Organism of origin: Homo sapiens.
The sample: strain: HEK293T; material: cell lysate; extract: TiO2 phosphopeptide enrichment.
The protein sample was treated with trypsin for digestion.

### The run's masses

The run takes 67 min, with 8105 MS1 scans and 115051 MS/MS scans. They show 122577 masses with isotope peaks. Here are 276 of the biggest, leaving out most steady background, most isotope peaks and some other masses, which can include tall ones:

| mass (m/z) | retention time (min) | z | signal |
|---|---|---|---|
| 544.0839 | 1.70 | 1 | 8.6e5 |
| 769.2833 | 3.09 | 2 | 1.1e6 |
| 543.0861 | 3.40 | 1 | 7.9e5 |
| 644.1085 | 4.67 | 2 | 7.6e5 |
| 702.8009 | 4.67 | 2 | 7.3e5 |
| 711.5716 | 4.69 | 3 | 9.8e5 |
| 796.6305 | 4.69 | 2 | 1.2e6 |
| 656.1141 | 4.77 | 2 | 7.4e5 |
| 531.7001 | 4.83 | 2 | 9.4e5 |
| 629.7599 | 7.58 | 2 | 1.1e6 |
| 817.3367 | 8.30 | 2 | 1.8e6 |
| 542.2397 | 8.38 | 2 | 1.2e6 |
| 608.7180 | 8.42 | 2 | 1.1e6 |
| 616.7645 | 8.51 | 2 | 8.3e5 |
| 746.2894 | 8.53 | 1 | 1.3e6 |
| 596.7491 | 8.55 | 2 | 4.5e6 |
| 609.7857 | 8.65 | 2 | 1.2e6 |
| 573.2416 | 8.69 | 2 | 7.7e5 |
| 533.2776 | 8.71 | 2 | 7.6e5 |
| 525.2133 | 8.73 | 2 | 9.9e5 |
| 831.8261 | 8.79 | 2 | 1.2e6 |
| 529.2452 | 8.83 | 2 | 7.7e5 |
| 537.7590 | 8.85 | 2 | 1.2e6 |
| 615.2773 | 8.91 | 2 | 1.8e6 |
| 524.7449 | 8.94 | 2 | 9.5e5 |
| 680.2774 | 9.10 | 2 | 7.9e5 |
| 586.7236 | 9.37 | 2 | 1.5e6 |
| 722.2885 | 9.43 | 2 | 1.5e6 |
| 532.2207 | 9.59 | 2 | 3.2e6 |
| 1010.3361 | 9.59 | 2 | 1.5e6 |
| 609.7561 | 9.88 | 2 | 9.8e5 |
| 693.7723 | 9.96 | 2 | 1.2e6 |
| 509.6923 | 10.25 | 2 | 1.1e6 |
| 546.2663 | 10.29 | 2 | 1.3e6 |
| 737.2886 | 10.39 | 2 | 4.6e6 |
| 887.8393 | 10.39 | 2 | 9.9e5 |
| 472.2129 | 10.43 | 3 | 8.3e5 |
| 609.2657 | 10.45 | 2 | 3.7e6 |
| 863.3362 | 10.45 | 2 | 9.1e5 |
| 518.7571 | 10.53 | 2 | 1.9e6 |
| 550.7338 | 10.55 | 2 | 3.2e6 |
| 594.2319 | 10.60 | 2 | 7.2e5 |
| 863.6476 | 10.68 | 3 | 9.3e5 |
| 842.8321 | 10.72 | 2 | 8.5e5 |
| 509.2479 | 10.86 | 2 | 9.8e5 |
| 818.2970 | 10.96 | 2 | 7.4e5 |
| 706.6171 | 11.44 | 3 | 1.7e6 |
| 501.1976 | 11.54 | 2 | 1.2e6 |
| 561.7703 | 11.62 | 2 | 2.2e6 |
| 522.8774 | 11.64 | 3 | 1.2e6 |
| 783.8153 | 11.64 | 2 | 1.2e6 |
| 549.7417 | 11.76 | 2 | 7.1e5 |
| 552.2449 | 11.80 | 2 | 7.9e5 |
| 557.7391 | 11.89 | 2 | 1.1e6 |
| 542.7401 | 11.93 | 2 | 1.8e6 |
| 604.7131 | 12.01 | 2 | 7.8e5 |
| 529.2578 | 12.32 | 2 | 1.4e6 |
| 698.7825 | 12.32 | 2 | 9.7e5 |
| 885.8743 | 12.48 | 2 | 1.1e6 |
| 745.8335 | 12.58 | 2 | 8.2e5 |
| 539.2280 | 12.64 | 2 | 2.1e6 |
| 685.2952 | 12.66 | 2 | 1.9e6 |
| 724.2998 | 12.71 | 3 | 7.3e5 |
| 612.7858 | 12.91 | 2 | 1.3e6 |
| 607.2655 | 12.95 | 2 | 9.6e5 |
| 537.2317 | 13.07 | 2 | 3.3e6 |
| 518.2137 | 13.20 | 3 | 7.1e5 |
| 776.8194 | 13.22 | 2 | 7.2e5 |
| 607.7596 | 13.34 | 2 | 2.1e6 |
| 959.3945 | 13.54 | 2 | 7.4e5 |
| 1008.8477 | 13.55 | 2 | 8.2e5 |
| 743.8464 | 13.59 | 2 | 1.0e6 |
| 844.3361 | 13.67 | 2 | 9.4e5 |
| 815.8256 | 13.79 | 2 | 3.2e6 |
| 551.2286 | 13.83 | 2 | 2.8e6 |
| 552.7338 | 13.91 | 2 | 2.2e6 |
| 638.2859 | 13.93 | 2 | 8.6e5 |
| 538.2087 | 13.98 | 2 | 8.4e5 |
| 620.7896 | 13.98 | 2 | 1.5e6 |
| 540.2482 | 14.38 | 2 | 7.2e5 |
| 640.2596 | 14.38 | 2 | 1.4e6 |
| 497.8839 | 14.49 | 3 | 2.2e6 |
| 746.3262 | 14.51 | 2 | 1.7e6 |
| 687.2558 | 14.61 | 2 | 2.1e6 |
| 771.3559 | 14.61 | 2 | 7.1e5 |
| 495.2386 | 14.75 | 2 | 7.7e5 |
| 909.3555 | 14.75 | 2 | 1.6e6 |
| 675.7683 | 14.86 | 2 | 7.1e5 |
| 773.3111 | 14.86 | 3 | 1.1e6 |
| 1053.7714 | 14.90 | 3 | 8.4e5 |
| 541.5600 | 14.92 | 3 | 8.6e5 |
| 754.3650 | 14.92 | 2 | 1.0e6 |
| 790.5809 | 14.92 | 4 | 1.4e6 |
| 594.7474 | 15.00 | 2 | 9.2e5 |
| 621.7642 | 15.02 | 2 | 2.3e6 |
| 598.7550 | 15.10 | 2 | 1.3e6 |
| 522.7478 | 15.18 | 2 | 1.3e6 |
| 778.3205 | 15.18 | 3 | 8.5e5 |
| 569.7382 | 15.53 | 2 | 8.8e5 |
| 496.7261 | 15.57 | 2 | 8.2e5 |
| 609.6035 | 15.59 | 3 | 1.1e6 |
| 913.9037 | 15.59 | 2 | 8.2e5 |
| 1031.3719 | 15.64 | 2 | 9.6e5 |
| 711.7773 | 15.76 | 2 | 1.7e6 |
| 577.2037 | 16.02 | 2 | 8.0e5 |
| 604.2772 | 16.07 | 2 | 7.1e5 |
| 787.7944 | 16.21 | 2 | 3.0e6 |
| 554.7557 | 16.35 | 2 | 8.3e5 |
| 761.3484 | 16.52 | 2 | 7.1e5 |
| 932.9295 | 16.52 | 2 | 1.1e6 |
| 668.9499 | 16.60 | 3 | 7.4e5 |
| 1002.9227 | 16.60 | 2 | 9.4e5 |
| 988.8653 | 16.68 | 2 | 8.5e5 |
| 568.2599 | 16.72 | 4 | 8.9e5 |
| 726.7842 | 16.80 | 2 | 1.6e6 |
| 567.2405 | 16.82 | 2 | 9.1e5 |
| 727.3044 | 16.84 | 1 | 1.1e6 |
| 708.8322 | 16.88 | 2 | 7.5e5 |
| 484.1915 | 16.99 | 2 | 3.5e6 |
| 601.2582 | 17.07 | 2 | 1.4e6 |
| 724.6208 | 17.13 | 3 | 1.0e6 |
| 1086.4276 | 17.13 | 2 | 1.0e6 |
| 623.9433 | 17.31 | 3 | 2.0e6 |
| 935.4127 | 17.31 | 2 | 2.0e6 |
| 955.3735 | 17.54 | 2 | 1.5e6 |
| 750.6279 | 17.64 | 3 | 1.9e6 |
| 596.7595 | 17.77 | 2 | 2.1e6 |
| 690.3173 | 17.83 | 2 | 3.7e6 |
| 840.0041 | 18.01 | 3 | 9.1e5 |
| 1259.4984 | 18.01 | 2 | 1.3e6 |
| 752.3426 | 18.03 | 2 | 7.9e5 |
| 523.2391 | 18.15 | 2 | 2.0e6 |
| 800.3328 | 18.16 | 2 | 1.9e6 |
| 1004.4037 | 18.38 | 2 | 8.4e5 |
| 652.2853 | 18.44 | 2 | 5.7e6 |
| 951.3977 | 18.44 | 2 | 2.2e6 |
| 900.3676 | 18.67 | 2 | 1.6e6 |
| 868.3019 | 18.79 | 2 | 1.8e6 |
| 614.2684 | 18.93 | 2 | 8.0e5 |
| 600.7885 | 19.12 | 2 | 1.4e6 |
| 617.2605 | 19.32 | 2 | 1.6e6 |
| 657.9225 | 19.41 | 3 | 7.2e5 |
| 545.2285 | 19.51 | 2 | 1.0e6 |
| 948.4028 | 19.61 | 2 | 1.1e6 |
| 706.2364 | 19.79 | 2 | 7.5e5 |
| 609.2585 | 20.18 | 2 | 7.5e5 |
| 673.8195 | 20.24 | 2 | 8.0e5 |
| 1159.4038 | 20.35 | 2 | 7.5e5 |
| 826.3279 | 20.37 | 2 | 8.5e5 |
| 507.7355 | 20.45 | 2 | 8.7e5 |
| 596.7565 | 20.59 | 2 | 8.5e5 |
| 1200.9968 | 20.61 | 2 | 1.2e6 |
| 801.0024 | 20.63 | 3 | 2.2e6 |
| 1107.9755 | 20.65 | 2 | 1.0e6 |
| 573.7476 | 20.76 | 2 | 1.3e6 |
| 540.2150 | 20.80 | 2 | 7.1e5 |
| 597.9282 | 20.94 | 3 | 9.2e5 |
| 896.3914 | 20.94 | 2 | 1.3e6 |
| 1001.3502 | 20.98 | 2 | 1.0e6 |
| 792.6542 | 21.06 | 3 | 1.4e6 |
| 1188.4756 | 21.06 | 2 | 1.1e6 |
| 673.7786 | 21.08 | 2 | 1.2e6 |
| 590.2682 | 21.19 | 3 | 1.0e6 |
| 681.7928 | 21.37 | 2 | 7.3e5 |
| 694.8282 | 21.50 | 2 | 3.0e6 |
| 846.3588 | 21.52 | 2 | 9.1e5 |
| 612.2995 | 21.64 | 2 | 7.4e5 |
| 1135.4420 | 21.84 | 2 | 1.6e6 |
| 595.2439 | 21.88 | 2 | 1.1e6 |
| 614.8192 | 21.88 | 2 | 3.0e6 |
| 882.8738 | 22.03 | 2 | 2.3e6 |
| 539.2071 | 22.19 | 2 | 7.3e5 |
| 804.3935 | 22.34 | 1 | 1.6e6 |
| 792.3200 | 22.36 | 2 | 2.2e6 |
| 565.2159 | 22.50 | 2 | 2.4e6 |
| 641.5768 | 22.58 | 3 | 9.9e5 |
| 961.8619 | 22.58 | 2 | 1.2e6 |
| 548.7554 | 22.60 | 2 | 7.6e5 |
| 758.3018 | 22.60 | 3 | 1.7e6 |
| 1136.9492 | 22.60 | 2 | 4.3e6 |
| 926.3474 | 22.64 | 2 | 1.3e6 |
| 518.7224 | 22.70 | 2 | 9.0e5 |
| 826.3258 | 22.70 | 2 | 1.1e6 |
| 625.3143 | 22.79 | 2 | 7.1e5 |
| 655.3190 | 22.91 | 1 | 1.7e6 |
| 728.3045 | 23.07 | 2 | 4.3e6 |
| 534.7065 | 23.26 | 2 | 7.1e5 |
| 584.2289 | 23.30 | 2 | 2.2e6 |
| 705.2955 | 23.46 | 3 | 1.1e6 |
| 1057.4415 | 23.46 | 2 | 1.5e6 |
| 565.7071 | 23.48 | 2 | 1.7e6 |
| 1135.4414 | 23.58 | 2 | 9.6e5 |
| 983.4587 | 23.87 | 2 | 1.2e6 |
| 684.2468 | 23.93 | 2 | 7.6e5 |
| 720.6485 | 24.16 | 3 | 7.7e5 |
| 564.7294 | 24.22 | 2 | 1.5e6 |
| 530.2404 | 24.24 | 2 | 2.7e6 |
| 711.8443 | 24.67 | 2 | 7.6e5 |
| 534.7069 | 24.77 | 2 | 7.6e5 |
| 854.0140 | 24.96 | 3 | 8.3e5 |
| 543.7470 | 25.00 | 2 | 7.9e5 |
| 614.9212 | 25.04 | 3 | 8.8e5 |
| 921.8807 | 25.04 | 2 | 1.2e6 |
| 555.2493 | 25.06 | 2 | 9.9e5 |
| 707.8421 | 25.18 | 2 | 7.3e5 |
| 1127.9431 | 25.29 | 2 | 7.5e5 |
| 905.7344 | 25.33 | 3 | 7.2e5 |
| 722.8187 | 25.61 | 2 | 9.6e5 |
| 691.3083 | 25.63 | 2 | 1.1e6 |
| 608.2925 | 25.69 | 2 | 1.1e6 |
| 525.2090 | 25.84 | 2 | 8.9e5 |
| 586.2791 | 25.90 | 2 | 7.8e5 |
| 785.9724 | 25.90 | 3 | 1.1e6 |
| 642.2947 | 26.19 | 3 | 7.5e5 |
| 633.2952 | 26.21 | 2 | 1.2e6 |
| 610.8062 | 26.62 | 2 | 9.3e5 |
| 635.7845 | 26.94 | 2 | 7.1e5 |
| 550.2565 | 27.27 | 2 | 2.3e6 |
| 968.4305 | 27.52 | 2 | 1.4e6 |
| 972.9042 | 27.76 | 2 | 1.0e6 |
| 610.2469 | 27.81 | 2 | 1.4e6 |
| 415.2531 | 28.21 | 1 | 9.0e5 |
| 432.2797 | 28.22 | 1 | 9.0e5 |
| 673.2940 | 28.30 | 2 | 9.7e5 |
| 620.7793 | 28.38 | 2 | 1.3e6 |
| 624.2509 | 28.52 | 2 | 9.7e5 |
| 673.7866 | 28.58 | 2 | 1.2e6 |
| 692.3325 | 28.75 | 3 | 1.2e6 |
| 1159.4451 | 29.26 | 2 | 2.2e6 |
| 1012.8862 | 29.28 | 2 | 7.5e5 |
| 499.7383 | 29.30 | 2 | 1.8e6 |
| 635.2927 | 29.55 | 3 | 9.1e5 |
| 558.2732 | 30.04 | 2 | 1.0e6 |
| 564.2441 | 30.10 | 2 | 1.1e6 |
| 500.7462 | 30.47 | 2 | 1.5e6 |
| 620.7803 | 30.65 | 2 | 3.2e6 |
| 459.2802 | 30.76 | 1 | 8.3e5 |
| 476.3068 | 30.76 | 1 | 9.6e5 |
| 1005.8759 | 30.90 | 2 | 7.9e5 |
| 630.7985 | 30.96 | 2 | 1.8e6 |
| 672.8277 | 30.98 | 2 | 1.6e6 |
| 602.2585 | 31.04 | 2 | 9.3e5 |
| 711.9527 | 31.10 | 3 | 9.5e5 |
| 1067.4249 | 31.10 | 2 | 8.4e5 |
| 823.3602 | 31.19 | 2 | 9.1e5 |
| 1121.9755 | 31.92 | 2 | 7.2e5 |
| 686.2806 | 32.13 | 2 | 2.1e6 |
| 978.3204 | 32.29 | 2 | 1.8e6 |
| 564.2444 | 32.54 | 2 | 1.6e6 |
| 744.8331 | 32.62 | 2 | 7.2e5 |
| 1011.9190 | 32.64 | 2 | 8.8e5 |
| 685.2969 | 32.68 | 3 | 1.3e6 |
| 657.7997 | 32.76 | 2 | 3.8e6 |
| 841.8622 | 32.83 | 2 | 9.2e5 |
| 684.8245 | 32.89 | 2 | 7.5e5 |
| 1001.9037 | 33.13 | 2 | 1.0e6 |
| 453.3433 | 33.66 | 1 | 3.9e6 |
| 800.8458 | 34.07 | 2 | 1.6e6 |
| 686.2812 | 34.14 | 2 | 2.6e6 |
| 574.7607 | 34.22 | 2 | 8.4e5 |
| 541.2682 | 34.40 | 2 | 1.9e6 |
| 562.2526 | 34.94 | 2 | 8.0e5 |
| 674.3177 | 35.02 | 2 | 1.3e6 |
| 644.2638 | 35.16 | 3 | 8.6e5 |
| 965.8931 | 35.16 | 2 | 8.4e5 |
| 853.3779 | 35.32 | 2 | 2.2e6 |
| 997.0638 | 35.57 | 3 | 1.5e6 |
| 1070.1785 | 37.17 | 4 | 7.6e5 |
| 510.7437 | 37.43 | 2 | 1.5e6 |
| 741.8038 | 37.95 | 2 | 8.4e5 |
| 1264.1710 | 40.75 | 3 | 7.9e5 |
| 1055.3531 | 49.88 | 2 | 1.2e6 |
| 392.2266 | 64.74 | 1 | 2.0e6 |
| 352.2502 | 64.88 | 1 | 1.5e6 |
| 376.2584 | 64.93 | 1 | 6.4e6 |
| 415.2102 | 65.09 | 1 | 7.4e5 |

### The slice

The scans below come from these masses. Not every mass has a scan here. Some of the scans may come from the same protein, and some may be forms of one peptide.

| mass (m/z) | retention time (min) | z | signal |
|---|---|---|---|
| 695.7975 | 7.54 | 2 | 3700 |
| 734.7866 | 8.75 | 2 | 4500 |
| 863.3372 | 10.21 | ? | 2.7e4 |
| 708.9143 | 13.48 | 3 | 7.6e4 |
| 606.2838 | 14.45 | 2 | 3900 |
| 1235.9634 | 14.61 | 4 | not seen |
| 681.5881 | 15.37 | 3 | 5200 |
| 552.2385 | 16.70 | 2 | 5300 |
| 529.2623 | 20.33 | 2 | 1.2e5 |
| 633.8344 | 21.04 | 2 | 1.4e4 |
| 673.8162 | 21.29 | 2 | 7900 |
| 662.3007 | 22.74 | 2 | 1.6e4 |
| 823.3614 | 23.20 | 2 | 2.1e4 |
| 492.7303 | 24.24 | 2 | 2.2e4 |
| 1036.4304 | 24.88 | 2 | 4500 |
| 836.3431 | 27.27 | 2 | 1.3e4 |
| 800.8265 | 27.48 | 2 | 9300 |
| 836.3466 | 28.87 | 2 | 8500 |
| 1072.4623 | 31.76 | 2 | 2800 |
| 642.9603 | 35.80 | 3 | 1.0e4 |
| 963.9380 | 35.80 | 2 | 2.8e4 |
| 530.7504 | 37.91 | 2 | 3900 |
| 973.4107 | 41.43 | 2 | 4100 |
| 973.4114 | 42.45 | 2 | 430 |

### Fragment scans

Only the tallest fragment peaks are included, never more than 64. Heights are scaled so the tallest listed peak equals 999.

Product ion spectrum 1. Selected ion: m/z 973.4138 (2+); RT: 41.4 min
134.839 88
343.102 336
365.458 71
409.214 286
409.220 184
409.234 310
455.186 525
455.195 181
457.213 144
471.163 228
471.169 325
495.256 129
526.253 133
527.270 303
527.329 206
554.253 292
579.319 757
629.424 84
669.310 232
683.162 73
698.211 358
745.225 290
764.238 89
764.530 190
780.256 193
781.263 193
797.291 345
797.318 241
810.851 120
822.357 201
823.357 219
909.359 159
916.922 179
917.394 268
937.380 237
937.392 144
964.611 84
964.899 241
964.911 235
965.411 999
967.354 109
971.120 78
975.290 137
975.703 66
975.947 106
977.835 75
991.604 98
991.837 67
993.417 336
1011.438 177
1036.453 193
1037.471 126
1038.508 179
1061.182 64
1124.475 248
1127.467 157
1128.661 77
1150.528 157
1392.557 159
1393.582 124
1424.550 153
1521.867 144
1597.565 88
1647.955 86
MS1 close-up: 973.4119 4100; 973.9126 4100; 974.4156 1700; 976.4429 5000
Peak identities: 409.220 y3 +AYR; 579.319 y5 +GL; 822.357 y6 +Y[Phospho]; 937.380 y7 +D; 1036.453 y8 +V; 1392.557 y10 +Y[Phospho]L; 455.186 b4; 554.253 b5 +V; 797.291 b6 +Y[Phospho]; 1124.475 b9 +LVD; 780.256 b6-NH3; 964.899 p-NH3(2+); 471.163 internal QVY[Phospho]; 781.263 b6-NH3+i
Best hit: NPDQVY[Phospho]LVDY[Phospho]GLAYR
Reliability: 98%
Other contenders: none in contention

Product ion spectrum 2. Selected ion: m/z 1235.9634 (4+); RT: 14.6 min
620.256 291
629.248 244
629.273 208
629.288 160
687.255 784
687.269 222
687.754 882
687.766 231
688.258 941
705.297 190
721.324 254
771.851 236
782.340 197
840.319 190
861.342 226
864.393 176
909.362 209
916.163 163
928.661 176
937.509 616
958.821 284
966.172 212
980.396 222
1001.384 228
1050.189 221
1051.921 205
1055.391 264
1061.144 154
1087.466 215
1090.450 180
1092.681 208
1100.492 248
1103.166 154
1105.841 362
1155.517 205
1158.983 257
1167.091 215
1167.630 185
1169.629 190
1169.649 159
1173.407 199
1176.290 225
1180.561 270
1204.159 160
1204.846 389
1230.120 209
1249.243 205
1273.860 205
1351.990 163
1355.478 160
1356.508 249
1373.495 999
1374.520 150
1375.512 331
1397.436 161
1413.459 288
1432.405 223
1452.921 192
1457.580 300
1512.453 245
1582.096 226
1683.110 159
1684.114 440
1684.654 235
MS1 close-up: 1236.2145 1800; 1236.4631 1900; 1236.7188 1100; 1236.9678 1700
Peak identities: none made
Best hit: unassigned

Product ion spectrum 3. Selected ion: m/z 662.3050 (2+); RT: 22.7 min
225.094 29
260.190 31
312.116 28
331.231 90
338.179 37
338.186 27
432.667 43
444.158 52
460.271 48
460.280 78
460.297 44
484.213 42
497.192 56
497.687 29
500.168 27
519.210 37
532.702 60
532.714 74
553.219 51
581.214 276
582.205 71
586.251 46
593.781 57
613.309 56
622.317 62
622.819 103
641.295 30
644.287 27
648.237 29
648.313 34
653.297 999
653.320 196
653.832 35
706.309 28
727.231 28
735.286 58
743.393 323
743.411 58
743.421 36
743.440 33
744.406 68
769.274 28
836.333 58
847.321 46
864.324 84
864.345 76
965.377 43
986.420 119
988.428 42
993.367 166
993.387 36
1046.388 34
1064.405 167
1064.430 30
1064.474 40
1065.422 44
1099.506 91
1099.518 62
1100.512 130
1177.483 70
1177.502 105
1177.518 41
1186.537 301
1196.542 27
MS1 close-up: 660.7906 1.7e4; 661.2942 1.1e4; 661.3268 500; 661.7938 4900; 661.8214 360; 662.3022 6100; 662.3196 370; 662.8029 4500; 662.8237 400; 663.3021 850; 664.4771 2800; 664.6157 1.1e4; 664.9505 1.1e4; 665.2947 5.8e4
Peak identities: 331.231 y3 +AIK; 460.280 y4 +E; 743.393 y7 +PGE; 986.420 y8 +Y[Phospho]; 1099.506 y9 +I; 1186.537 y10 +S; 593.781 y10(2+); 338.179 b3 +HSI; 581.214 b4 +Y[Phospho]; 735.286 b6 +PG; 864.324 b7 +E; 432.667 b7(2+); 993.367 b8 +E; 497.192 b8(2+); 1064.405 b9 +A; 532.714 b9(2+); 1177.483 b10 +I; 1046.388 b9-H2O; 553.219 a4; 836.333 a7; 965.377 a8; 613.309 p-H3PO4(2+); 653.297 p-H2O(2+)
Best hit: HSIY[Phospho]PGEEAIK
Reliability: 99%
Other contenders: none in contention

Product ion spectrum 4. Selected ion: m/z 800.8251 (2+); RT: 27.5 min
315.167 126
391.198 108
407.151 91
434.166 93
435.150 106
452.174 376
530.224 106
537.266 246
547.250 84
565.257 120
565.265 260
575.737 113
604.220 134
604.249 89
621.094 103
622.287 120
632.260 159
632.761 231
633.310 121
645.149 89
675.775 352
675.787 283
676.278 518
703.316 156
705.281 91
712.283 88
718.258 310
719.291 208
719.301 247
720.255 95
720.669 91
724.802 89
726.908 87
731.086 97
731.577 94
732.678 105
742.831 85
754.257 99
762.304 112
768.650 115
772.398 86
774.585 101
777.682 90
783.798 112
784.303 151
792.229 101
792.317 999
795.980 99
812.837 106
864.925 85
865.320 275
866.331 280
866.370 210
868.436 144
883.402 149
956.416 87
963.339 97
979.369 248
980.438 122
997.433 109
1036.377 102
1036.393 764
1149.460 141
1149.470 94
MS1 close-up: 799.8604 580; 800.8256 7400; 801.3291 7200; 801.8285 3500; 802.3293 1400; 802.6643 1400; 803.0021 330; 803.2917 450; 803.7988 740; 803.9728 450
Peak identities: 604.220 y4; 718.258 y5 +N; 865.320 y6 +F; 979.369 y7 +N; 1036.393 y8 +G; 1149.470 y9 +L; 632.260 y10(2+) +N; 675.775 y11(2+) +S; 719.291 y12(2+) +S; 452.174 b4; 565.265 b5 +L; 622.287 b6 +G; 883.402 b8 +NF; 997.433 b9 +N; 434.166 b4-H2O; 435.150 b4-NH3; 547.250 b5-H2O; 719.301 b7-NH3; 866.370 b8-NH3; 537.266 a5; 792.317 p-NH3(2+); 315.167 internal SNL; 632.761 y10(2+)+i; 676.278 y11(2+)+i; 866.331 y6+i
Best hit: YSSNLGNFNY[Phospho]GER
Reliability: 99%
Other contenders: none in contention

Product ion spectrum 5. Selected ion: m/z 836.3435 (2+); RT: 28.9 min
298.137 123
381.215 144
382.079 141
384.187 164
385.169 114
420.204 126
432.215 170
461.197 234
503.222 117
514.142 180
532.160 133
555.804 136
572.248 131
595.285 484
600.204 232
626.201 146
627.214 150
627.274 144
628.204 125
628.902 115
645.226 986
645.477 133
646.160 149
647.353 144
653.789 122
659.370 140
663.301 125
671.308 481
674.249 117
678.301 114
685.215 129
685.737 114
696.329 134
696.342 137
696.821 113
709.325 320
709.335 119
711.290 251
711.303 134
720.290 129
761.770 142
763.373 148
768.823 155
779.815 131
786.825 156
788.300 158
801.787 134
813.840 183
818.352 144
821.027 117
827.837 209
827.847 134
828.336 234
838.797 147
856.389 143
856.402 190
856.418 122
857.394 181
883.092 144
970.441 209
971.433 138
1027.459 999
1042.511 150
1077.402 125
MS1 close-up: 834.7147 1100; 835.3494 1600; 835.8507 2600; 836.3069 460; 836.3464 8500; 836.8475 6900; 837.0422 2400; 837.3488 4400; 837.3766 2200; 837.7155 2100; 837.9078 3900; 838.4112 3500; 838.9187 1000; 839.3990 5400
Peak identities: 432.215 y3 +EQR; 595.285 y4 +Y; 709.325 y5 +N; 856.389 y6 +F; 970.441 y7 +N; 1027.459 y8 +G; 671.308 y11(2+) +SNL; 645.226 b5; 1077.402 b9; 514.142 b4-H2O; 627.214 b5-H2O; 628.204 b5-NH3; 685.215 b6-NH3; 827.837 p-NH3(2+); 828.336 p-NH3(2+)+i
Best hit: Y[Phospho]SSNLGNFNYEQR
Reliability: 90%
Other contenders: YSS[Phospho]NLGNFNYEQR (prob. 5%)
The fragments leave the site open.

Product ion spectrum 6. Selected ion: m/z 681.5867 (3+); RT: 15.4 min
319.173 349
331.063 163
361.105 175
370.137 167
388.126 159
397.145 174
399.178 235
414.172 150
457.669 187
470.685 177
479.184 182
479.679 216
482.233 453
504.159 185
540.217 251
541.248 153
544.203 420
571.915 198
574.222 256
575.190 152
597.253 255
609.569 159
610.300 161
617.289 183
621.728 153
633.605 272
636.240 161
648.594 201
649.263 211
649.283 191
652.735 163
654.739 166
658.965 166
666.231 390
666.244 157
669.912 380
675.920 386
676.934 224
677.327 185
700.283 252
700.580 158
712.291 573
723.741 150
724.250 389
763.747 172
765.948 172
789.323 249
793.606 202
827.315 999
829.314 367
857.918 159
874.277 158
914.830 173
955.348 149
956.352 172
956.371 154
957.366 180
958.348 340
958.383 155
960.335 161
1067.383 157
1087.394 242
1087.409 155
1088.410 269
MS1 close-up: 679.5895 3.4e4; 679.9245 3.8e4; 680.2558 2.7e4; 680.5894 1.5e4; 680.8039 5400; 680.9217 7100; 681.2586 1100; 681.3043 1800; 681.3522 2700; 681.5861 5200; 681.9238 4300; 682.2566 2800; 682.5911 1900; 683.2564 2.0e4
Peak identities: 319.173 y3 +GSR; 482.233 y4 +Y; 597.253 y5 +D; 712.291 y6 +D; 827.315 y7 +D; 956.352 y8 +E; 399.178 b3 +FNH; 829.314 b7; 958.348 b8 +E; 479.679 b8(2+); 1087.394 b9 +E; 544.203 b9(2+); 666.231 b11(2+) +ED; 723.741 b12(2+) +D; 1067.383 y9-H2O; 675.920 p-NH3(3+)
Best hit: FNHDGEEEEEDDDYGSR
Reliability: 99%
Other contenders: none in contention

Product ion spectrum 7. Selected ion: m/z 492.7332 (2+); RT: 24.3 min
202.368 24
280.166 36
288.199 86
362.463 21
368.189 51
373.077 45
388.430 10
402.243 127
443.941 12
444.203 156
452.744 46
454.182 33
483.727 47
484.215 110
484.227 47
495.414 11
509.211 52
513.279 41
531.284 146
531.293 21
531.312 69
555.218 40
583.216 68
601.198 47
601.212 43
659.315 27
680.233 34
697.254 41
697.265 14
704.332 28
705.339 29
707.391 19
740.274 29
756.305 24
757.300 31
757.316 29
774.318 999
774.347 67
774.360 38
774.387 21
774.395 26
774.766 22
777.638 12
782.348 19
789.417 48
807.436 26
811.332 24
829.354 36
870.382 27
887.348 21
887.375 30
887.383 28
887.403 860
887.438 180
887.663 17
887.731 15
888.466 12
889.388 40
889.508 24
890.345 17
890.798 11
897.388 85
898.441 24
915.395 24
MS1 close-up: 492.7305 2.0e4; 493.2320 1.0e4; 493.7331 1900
Peak identities: 288.199 y2 +LR; 402.243 y3 +N; 531.284 y4 +E; 774.318 y5 +Y[Phospho]; 887.403 y6 +L; 444.203 y6(2+); 454.182 b3 +PLY[Phospho]; 583.216 b4 +E; 697.254 b5 +N; 513.279 y4-H2O; 756.305 y5-H2O; 757.300 y5-NH3; 870.382 y6-NH3; 680.233 b5-NH3; 555.218 a4; 483.727 p-H2O(2+); 484.215 p-NH3(2+); 373.077 internal Y[Phospho]E; 484.227 p-H2O(2+)+i
Best hit: PLY[Phospho]ENLR
Reliability: 99%
Other contenders: none in contention

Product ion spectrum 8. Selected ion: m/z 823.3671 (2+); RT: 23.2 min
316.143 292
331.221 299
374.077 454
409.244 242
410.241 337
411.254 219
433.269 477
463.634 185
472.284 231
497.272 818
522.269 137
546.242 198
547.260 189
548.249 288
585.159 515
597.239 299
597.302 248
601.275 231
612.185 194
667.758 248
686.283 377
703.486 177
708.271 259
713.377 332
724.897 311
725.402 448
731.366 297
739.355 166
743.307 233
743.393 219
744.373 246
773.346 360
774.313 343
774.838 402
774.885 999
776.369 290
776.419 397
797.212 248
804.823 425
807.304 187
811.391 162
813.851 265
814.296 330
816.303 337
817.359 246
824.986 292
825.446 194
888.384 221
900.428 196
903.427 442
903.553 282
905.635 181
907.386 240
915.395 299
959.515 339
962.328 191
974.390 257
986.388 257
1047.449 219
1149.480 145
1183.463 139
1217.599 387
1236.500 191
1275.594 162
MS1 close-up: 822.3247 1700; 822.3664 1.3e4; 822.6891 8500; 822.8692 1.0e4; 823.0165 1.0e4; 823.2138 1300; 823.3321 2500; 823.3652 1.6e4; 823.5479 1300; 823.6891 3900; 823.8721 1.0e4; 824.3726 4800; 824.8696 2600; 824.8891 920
Peak identities: 743.307 y5; 986.388 y8 +AGD; 1149.480 y9 +Y; 1236.500 y10 +S; 774.838 y13(2+) +AQL; 410.241 b4; 497.272 b5 +S; 731.366 b7 +YA; 903.427 b9 +GD
Best hit: PAQLSYAGDPQY[Phospho]QK
Reliability: 55%
Other contenders: none in contention

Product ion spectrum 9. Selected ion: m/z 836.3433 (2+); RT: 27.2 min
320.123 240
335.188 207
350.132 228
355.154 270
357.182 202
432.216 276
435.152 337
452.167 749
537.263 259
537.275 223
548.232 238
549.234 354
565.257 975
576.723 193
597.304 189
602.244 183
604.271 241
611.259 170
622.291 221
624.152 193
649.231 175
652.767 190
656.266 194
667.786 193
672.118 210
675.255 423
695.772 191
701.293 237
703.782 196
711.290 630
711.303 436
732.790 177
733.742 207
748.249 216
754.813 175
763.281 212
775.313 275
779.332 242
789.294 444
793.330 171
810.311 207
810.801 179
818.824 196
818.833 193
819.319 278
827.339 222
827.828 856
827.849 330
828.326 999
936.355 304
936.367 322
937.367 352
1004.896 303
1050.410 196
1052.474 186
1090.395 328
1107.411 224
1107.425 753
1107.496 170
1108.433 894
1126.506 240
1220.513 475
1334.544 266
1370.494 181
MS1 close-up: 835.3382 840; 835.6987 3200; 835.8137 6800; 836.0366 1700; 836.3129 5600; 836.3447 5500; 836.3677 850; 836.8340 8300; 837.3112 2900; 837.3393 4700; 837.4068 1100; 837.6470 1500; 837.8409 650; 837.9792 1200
Peak identities: 432.216 y3 +EQR; 675.255 y4 +Y[Phospho]; 789.294 y5 +N; 936.367 y6 +F; 1050.410 y7 +N; 1107.425 y8 +G; 1220.513 y9 +L; 1334.544 y10 +N; 667.786 y10(2+); 711.290 y11(2+) +S; 754.813 y12(2+) +S; 565.257 b5; 622.291 b6 +G; 1090.395 y8-NH3; 602.244 y9-NH3(2+); 320.123 b3-H2O; 435.152 b4-NH3; 548.232 b5-NH3; 604.271 b6-H2O; 827.339 p-H2O(2+); 827.828 p-NH3(2+); 828.326 p-NH3(2+)+i; 937.367 y6+i; 1108.433 y8+i
Best hit: YSSNLGNFNY[Phospho]EQR
Reliability: 99%
Other contenders: none in contention

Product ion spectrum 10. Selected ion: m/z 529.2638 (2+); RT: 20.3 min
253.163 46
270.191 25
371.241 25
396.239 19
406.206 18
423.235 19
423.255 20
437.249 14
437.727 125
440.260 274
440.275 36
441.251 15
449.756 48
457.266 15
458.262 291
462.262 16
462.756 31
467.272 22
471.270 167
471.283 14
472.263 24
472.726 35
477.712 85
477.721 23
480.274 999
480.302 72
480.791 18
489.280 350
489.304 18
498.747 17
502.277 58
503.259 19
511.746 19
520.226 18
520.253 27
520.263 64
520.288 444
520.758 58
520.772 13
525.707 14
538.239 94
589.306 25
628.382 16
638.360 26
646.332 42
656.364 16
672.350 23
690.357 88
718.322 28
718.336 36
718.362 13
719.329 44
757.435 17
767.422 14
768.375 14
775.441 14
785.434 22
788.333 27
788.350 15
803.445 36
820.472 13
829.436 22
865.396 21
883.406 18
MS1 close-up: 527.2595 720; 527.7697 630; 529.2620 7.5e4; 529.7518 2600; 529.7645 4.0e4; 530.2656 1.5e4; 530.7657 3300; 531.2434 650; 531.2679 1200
Peak identities: 423.235 y3 +TFR; 520.288 y4 +P; 788.333 y6 +TS[Phospho]; 472.726 y7(2+) +R; 270.191 b2 +IR; 371.241 b3 +T; 538.239 b4 +S[Phospho]; 883.406 b7 +PTF; 406.206 y3-NH3; 502.277 y4-H2O; 503.259 y4-NH3; 589.306 y5-H3PO4; 690.357 y6-H3PO4; 253.163 b2-NH3; 440.260 b4-H3PO4; 520.226 b4-H2O; 638.360 b6-H3PO4; 718.322 b6-H2O; 785.434 b7-H3PO4; 865.396 b7-H2O; 480.274 p-H3PO4(2+); 520.253 p-H2O(2+)
Best hit: IRTS[Phospho]PTFR
Reliability: 99%
Other contenders: none in contention

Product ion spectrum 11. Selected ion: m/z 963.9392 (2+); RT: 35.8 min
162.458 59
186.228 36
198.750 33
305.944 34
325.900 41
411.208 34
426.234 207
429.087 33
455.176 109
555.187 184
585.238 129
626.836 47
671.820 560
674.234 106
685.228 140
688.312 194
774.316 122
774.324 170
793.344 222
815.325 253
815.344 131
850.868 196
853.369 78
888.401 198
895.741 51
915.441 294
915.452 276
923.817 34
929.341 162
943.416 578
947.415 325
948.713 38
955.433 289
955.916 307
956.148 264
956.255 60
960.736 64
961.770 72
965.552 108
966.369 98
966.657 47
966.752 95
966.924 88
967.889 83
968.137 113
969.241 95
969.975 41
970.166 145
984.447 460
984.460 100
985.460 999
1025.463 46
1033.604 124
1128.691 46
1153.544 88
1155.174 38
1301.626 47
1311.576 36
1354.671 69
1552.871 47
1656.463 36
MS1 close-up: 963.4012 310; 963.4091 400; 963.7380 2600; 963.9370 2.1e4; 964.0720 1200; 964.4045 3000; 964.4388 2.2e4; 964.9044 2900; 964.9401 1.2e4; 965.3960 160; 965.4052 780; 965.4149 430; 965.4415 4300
Peak identities: 774.316 y5; 984.460 y7 +PL; 671.820 y10(2+) +TEK; 793.344 y11(2+) +Y[Phospho]; 850.868 y12(2+) +D; 585.238 b4; 815.325 b6 +TE; 943.416 b7 +K; 1153.544 b9 +PL; 955.433 p-NH3(2+)
Best hit: LLDY[Phospho]TEKPLY[Phospho]ENLR
Reliability: 90%
Other contenders: none in contention

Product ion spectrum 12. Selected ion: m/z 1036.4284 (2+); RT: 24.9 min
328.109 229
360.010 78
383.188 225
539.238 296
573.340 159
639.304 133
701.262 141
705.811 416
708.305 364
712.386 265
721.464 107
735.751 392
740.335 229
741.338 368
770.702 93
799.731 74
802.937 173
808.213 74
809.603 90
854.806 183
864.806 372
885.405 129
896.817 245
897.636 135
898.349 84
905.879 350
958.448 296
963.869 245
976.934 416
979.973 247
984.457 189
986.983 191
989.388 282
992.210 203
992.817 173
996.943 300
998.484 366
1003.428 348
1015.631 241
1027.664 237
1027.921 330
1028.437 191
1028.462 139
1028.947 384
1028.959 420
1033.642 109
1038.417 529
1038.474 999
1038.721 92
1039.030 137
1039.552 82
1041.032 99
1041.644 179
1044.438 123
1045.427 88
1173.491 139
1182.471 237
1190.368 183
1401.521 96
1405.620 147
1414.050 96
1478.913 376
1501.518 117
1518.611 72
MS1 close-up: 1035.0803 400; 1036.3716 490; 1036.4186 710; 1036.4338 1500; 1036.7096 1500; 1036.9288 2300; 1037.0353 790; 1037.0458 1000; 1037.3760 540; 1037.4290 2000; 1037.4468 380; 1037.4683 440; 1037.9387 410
Peak identities: 573.340 y5; 740.335 y6 +S[Phospho]; 1044.438 y9 +GC[Carbamidomethyl]S; 1173.491 y10 +E; 539.238 b5; 1028.437 b9; 1401.521 b13-H3PO4; 701.262 b13-H3PO4(2+); 1027.921 p-NH3(2+)
Best hit: AMHQAQTMEGC[Carbamidomethyl]SS[Phospho]PMVVK
Reliability: 70%
Other contenders: AMHQAQTMEGC[Carbamidomethyl]S[Phospho]SPMVVK (prob. 15%)
The fragments leave the site open.

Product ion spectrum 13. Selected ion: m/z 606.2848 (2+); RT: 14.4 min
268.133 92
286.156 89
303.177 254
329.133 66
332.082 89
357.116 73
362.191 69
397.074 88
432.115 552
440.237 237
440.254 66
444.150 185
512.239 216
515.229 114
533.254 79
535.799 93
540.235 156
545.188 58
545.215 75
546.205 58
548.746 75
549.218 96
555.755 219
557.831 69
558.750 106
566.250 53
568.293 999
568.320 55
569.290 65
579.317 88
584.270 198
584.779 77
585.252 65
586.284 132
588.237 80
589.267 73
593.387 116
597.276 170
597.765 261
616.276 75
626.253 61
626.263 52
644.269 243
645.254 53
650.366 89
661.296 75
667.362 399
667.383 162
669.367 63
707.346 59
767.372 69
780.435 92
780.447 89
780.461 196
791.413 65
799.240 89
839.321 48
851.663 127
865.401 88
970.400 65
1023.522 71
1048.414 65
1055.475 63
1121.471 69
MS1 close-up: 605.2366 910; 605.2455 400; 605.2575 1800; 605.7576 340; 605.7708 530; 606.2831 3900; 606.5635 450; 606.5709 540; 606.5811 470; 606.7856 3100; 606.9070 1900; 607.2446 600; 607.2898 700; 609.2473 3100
Peak identities: 303.177 y2 +QR; 440.237 y3 +H; 568.293 y4 +Q; 667.362 y5 +V; 780.447 y6 +L; 512.239 y7(2+) +Y[Phospho]; 555.755 y8(2+) +S; 432.115 b3 +TSY[Phospho]; 644.269 b5 +LV; 626.263 b5-H2O; 616.276 a5; 597.276 p-H2O(2+); 597.765 p-NH3(2+); 444.150 internal SY[Phospho]L
Best hit: TSY[Phospho]LVQHQR
Reliability: 98%
Other contenders: none in contention

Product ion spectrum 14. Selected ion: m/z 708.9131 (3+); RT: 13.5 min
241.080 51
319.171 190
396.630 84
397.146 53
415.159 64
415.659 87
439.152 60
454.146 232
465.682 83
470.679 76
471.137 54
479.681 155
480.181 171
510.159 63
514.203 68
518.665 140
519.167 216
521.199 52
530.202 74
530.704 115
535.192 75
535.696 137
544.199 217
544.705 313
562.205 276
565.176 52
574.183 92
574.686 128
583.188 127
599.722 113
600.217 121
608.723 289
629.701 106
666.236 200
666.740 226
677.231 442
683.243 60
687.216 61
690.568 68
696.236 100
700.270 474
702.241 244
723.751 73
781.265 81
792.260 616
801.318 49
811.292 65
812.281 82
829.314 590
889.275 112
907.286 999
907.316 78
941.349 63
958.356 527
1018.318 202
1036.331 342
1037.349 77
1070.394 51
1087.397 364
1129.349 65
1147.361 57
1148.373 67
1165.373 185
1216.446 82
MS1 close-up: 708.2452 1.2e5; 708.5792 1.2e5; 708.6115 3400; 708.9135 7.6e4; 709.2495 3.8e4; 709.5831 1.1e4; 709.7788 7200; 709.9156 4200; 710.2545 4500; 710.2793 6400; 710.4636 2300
Peak identities: 319.171 y3 +GSR; 562.205 y4 +Y[Phospho]; 677.231 y5 +D; 792.260 y6 +D; 396.630 y6(2+); 907.286 y7 +D; 454.146 y7(2+); 1036.331 y8 +E; 518.665 y8(2+); 1165.373 y9 +E; 583.188 y9(2+); 514.203 b4; 700.270 b6 +GE; 829.314 b7 +E; 415.159 b7(2+); 958.356 b8 +E; 479.681 b8(2+); 1087.397 b9 +E; 544.199 b9(2+); 1216.446 b10 +E; 608.723 b10(2+); 666.236 b11(2+) +D; 723.751 b12(2+) +D; 781.265 b13(2+) +D; 889.275 y7-H2O; 1018.318 y8-H2O; 510.159 y8-NH3(2+); 1147.361 y9-H2O; 574.183 y9-H2O(2+); 683.243 b6-NH3; 811.292 b7-H2O; 812.281 b7-NH3; 470.679 b8-H2O(2+); 535.192 b9-H2O(2+); 535.696 b9-NH3(2+); 599.722 b10-H2O(2+); 600.217 b10-NH3(2+); 801.318 a7; 702.241 p-H2O(3+); 415.659 b7(2+)+i; 480.181 b8(2+)+i; 519.167 y8(2+)+i; 544.705 b9(2+)+i; 574.686 y9-H2O(2+)+i; 666.740 b11(2+)+i; 1148.373 y9-H2O+i
Best hit: FNHDGEEEEEDDDY[Phospho]GSR via the M+2 peak
Reliability: 98%
Other contenders: none in contention

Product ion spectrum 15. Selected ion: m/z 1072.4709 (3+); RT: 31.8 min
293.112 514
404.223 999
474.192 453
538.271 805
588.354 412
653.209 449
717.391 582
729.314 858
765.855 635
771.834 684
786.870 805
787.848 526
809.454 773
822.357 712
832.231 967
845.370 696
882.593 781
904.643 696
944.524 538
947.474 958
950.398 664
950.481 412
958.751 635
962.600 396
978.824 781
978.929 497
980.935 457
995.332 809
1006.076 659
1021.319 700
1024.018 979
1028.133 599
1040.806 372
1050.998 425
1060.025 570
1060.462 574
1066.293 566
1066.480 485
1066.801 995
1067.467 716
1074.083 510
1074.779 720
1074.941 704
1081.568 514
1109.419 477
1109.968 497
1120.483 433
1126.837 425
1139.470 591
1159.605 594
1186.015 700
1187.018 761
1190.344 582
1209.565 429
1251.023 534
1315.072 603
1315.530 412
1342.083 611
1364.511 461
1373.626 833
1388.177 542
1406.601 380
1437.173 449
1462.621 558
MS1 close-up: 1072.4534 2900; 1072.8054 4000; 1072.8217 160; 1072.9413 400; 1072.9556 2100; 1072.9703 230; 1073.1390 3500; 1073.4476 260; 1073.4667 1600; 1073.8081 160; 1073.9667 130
Peak identities: 404.223 y3 +QTR; 588.354 y5 +AI; 717.391 y6 +E; 947.474 y8 +TE; 538.271 y9(2+) +Q; 729.314 y12(2+) +S[Phospho]NT; 822.357 y13(2+) +W; 1186.015 y20(2+); 1406.601 b24(2+); 1373.626 y24-H3PO4(2+); 1209.565 b11-H2O; 1066.480 p-H2O(3+); 1066.801 p-NH3(3+)
Best hit: EIEESKEPGVEDTEWS[Phospho]NTQTEEAIQTR
Reliability: 45%
Other contenders: EIEES[Phospho]KEPGVEDTEWSNTQTEEAIQTR (prob. 30%); EIEESKEPGVEDTEWSNT[Phospho]QTEEAIQTR (prob. 10%)
The fragments leave the site open.

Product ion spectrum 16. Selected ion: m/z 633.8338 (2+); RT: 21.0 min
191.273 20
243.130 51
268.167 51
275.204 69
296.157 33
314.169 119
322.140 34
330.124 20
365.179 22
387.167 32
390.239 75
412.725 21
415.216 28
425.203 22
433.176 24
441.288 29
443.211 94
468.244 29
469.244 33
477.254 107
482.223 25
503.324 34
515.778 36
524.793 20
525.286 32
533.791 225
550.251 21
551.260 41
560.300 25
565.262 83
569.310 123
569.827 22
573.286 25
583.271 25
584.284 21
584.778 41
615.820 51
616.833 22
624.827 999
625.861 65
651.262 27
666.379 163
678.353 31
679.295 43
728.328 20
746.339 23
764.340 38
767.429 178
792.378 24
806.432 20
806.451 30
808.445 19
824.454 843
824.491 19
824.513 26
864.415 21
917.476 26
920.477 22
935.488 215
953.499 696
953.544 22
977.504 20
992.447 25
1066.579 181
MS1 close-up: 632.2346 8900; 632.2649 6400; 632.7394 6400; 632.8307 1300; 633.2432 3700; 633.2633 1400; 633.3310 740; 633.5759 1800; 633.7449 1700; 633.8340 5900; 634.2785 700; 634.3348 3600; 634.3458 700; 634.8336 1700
Peak identities: 275.204 y2 +KK; 390.239 y3 +D; 503.324 y4 +I; 666.379 y5 +Y; 767.429 y6 +T; 824.454 y7 +G; 412.725 y7(2+); 953.499 y8 +E; 477.254 y8(2+); 1066.579 y9 +I; 533.791 y9(2+); 569.310 y10(2+) +A; 314.169 b3 +EAI; 443.211 b4 +E; 764.340 b7 +GTY; 992.447 b9 +ID; 806.432 y7-H2O; 935.488 y8-H2O; 468.244 y8-H2O(2+); 524.793 y9-H2O(2+); 525.286 y9-NH3(2+); 560.300 y10-H2O(2+); 296.157 b3-H2O; 425.203 b4-H2O; 482.223 b5-H2O; 583.271 b6-H2O; 746.339 b7-H2O; 415.216 a4; 624.827 p-H2O(2+); 322.140 internal GTY
Best hit: EAIEGTYIDKK
Reliability: 99%
Other contenders: none in contention

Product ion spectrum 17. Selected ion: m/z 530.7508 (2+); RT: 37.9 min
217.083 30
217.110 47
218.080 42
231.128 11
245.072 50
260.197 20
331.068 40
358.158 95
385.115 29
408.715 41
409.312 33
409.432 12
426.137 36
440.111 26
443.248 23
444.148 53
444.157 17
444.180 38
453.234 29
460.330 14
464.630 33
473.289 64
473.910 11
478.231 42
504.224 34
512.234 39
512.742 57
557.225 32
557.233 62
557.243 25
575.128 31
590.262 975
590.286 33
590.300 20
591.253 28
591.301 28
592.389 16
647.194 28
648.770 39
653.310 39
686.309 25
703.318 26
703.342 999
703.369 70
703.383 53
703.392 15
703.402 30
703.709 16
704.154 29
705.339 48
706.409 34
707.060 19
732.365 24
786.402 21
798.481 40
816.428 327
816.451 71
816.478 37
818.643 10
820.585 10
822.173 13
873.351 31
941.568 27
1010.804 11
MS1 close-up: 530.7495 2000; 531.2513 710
Peak identities: 260.197 y2 +IK; 590.262 y4 +SY[Phospho]; 703.342 y5 +L; 816.428 y6 +L; 408.715 y6(2+); 358.158 b3 +DEL; 686.309 y5-NH3; 453.234 b4-H2O; 217.083 a2; 331.068 internal SY[Phospho]; 443.248 internal ELLS; 557.233 internal LLSY[Phospho]
Best hit: DELLSY[Phospho]IK
Reliability: 85%
Other contenders: none in contention

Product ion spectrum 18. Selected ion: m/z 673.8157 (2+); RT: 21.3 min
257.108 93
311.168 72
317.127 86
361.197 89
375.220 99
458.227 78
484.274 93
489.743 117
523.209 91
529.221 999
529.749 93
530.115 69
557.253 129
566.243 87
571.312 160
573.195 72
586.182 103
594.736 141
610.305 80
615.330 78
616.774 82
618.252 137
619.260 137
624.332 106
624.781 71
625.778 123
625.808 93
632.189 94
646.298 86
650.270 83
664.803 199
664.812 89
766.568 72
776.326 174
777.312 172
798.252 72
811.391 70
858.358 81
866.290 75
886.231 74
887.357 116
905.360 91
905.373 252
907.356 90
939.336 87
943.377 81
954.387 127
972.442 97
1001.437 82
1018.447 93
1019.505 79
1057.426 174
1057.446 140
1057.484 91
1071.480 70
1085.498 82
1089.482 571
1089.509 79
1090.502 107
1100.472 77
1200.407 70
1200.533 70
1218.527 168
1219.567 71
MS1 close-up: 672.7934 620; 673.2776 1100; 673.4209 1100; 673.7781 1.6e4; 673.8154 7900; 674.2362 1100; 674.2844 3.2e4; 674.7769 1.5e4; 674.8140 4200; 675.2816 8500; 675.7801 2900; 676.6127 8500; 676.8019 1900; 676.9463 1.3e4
Peak identities: 375.220 y3 +IDK; 618.252 y4 +Y[Phospho]; 776.326 y6 +GT; 905.360 y7 +E; 1018.447 y8 +I; 1089.482 y9 +A; 1218.527 y10 +E; 571.312 b5; 1085.498 b9; 1200.533 b10 +D; 887.357 y7-H2O; 1001.437 y8-NH3; 1071.480 y9-H2O; 311.168 b3-H2O; 954.387 b8-H2O; 664.812 p-H2O(2+); 573.195 internal TY[Phospho]ID
Best hit: KEAIEGTY[Phospho]IDK
Reliability: 99%
Other contenders: none in contention

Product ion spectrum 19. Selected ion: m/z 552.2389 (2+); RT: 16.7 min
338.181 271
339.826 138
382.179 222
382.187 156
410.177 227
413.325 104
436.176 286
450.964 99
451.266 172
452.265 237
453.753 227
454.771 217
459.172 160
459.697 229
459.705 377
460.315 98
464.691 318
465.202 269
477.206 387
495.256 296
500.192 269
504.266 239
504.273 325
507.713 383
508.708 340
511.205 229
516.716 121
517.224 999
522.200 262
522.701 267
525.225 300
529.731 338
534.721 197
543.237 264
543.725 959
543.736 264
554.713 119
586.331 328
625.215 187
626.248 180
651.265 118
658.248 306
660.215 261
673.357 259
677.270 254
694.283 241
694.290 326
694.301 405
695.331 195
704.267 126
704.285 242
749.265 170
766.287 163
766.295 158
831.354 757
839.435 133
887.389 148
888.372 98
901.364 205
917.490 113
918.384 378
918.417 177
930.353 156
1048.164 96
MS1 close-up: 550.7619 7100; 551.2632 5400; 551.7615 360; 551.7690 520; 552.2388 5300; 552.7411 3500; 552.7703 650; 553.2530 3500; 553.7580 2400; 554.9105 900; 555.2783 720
Peak identities: 338.181 y2 +YR; 451.266 y3 +L; 694.301 y4 +Y[Phospho]; 831.354 y5 +H; 918.384 y6 +S; 459.697 y6(2+); 516.716 y7(2+) +N; 410.177 b4; 766.295 b6 +Y[Phospho]L; 677.270 y4-NH3; 901.364 y6-NH3; 507.713 y7-H2O(2+); 749.265 b6-NH3; 543.237 p-H2O(2+); 543.725 p-NH3(2+); 543.736 p-H2O(2+)+i
Best hit: ANSHY[Phospho]LYR
Reliability: 99%
Other contenders: none in contention

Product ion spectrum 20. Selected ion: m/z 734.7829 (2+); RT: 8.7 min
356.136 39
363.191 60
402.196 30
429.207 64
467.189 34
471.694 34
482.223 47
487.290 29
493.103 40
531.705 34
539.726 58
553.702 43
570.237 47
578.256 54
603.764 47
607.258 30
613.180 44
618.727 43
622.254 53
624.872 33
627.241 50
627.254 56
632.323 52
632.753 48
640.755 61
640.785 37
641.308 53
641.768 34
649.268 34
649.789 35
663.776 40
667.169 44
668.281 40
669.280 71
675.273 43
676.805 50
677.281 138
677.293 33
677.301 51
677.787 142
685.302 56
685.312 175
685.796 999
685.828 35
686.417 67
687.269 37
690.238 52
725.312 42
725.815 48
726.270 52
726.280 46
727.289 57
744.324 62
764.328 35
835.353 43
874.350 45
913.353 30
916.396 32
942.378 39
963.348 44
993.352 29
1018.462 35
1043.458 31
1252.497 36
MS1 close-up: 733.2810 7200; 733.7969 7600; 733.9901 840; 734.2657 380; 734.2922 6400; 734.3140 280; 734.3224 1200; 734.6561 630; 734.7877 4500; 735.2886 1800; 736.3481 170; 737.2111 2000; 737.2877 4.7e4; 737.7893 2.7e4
Peak identities: 363.191 y3 +TDK; 607.258 y5 +ED; 744.324 y6 +H; 627.241 y10(2+); 429.207 b4; 553.702 b9(2+); 727.289 y6-NH3; 942.378 y8-H3PO4; 471.694 y8-H3PO4(2+); 578.256 y10-H3PO4(2+); 618.727 y10-NH3(2+); 675.273 y11-H2O(2+); 764.328 b7-H3PO4; 685.796 p-H3PO4(2+); 726.270 p-NH3(2+)
Best hit: TNNVS[Phospho]EHEDTDK
Reliability: 90%
Other contenders: none in contention

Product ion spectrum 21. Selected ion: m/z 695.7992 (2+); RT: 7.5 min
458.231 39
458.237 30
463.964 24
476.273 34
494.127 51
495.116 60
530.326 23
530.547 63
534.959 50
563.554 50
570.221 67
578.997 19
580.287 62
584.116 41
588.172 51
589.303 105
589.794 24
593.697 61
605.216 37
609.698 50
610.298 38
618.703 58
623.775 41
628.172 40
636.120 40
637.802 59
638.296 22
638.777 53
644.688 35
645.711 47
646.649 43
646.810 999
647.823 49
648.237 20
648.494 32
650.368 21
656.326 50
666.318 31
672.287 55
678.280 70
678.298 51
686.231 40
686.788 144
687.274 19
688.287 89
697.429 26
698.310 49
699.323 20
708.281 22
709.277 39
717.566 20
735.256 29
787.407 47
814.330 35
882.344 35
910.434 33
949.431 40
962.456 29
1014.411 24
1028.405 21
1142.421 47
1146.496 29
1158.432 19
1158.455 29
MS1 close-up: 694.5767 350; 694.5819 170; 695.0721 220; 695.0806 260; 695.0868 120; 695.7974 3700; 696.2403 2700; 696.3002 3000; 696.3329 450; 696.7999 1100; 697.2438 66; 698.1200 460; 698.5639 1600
Peak identities: 458.237 b4; 1028.405 b9; 1014.411 y9-H2O; 589.303 y11-H3PO4(2+); 708.281 b6-H2O; 882.344 b8-H2O; 570.221 b10-H2O(2+); 1146.496 b11-H3PO4; 646.810 p-H3PO4(2+); 686.788 p-H2O(2+); 687.274 p-NH3(2+)
Best hit: DSRVS[Phospho]TSSQESK
Reliability: 35%
Other contenders: DSRVST[Phospho]SSQESK (prob. 15%); DSRVSTS[Phospho]SQESK (prob. 15%); DSRVSTSS[Phospho]QESK (prob. 10%)
The fragments leave the site open.

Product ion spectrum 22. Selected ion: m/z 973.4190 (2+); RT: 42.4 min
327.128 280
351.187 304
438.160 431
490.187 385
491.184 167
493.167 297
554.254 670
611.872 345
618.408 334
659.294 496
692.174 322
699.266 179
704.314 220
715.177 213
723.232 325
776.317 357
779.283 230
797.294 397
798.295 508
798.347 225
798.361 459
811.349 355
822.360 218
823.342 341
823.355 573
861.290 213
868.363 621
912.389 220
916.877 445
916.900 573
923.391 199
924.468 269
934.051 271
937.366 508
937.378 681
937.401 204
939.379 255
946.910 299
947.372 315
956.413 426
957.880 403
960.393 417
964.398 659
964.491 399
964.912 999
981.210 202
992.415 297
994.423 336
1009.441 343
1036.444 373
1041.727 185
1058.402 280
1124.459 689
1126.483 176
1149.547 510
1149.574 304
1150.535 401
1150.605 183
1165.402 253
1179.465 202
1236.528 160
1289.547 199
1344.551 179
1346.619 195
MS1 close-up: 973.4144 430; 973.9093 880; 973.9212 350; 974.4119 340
The same precursor as scan 1. A modification may sit on another residue here, which would move the fragments between the two sites. The peaks in common include scan 1's b5, b6, b9, y6, y7 and y8.
Peak identities: 659.294 y5; 822.360 y6 +Y; 937.378 y7 +D; 1036.444 y8 +V; 1149.547 y9 +L; 327.128 b3 +NPD; 554.254 b5 +QV; 797.294 b6 +Y[Phospho]; 1009.441 b8 +LV; 1124.459 b9 +D; 1344.551 b11 +YG; 438.160 b4-NH3; 779.283 b6-H2O; 992.415 b8-NH3; 964.398 p-H2O(2+); 964.912 p-NH3(2+)
Best hit: NPDQVY[Phospho]LVDYGLAY[Phospho]R
Reliability: 85%
Other contenders: NPDQVY[Phospho]LVDY[Phospho]GLAYR (prob. 5%)
The fragments leave the site open.

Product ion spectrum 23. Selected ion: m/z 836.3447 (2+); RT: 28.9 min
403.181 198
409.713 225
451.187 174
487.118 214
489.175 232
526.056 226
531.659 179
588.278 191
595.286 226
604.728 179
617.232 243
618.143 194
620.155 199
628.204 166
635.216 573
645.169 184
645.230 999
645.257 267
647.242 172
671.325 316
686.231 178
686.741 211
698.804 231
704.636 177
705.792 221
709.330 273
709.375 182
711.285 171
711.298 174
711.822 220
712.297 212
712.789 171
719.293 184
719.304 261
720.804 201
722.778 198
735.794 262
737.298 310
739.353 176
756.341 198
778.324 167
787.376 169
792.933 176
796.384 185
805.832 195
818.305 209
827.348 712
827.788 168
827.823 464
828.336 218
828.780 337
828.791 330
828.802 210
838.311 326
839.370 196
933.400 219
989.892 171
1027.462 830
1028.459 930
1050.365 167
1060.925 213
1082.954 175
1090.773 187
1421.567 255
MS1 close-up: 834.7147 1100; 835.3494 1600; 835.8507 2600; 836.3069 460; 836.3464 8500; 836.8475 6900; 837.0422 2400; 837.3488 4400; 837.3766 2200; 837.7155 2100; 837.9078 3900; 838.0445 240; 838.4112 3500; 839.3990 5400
Same precursor as scan 5 and at about the same time. A modification may sit on another residue here, which would move the fragments between the two sites. The peaks in common include that scan's b5, y4, y5 and y8.
Peak identities: 595.286 y4; 709.330 y5 +N; 1027.462 y8 +GNF; 711.298 y11(2+) +S[Phospho]NL; 645.230 b5; 839.370 y6-NH3; 628.204 b5-NH3; 617.232 a5; 827.348 p-H2O(2+); 1028.459 y8+i
Best hit: YSS[Phospho]NLGNFNYEQR
Reliability: 70%
Other contenders: YS[Phospho]SNLGNFNYEQR (prob. 15%); Y[Phospho]SSNLGNFNYEQR (prob. 5%)
The fragments leave the site open.

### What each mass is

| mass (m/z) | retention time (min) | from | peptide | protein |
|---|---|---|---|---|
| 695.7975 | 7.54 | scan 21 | DSRVS[Phospho]TSSQESK (site uncertain) | ZC3H14 |
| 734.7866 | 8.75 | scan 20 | TNNVS[Phospho]EHEDTDK | COPB1 |
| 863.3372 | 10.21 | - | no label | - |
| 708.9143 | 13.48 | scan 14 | FNHDGEEEEEDDDY[Phospho]GSR via the M+2 peak | ZC3H14 |
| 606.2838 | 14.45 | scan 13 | TSY[Phospho]LVQHQR | ZKSCAN4 |
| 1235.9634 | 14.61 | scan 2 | no label | - |
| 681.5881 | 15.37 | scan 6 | FNHDGEEEEEDDDYGSR | ZC3H14 |
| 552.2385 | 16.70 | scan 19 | ANSHY[Phospho]LYR | ZNF644 |
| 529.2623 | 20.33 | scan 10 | IRTS[Phospho]PTFR | RPL23A |
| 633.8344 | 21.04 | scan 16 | EAIEGTYIDKK | RPS11 |
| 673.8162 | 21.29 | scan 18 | KEAIEGTY[Phospho]IDK | RPS11 |
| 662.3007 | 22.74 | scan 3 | HSIY[Phospho]PGEEAIK | DROSHA |
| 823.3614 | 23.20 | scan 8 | PAQLSYAGDPQY[Phospho]QK (uncertain) | DROSHA, if the peptide is right |
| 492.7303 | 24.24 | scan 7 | PLY[Phospho]ENLR | VRK1 |
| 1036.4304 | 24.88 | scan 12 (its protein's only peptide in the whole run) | AMHQAQTMEGC[Carbamidomethyl]SS[Phospho]PMVVK (site uncertain) | CELF1 (rests on one peptide) |
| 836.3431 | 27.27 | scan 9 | YSSNLGNFNY[Phospho]EQR | API5 |
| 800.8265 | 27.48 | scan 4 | YSSNLGNFNY[Phospho]GER | a variant or close relative of API5 |
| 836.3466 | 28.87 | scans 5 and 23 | Y[Phospho]SSNLGNFNYEQR (site uncertain) | API5 |
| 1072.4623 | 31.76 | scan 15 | EIEESKEPGVEDTEWS[Phospho]NTQTEEAIQTR (site uncertain) | VRK1 |
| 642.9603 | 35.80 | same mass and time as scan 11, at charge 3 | LLDY[Phospho]TEKPLY[Phospho]ENLR | VRK1 |
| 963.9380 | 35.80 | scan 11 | LLDY[Phospho]TEKPLY[Phospho]ENLR | VRK1 |
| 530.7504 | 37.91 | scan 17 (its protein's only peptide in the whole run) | DELLSY[Phospho]IK | TRNT1 (rests on one peptide) |
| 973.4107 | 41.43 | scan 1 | NPDQVY[Phospho]LVDY[Phospho]GLAYR | VRK1 |
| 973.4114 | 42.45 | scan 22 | NPDQVY[Phospho]LVDYGLAY[Phospho]R (site uncertain) | VRK1 |

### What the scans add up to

- Scans 1, 7, 11, 15 and 22: 4 peptides of Serine/threonine-protein kinase VRK1 (VRK1, Q99986). These scans cover residues 189-203, 308-321 and 361-387 of its 396 residues.
- Scans 4, 5, 9 and 23: 2 peptides of Apoptosis inhibitor 5 (API5, Q9BZZ5) or of its close relatives.
- Scans 6, 14 and 21: 2 peptides of Zinc finger CCCH domain-containing protein 14 (ZC3H14, Q6PJT7). These scans cover residues 128-139 and 308-324 of its 736 residues.
- Scans 16 and 18: 2 peptides of Small ribosomal subunit protein uS17 (RPS11, P62280). These scans cover residues 48-59 of its 158 residues.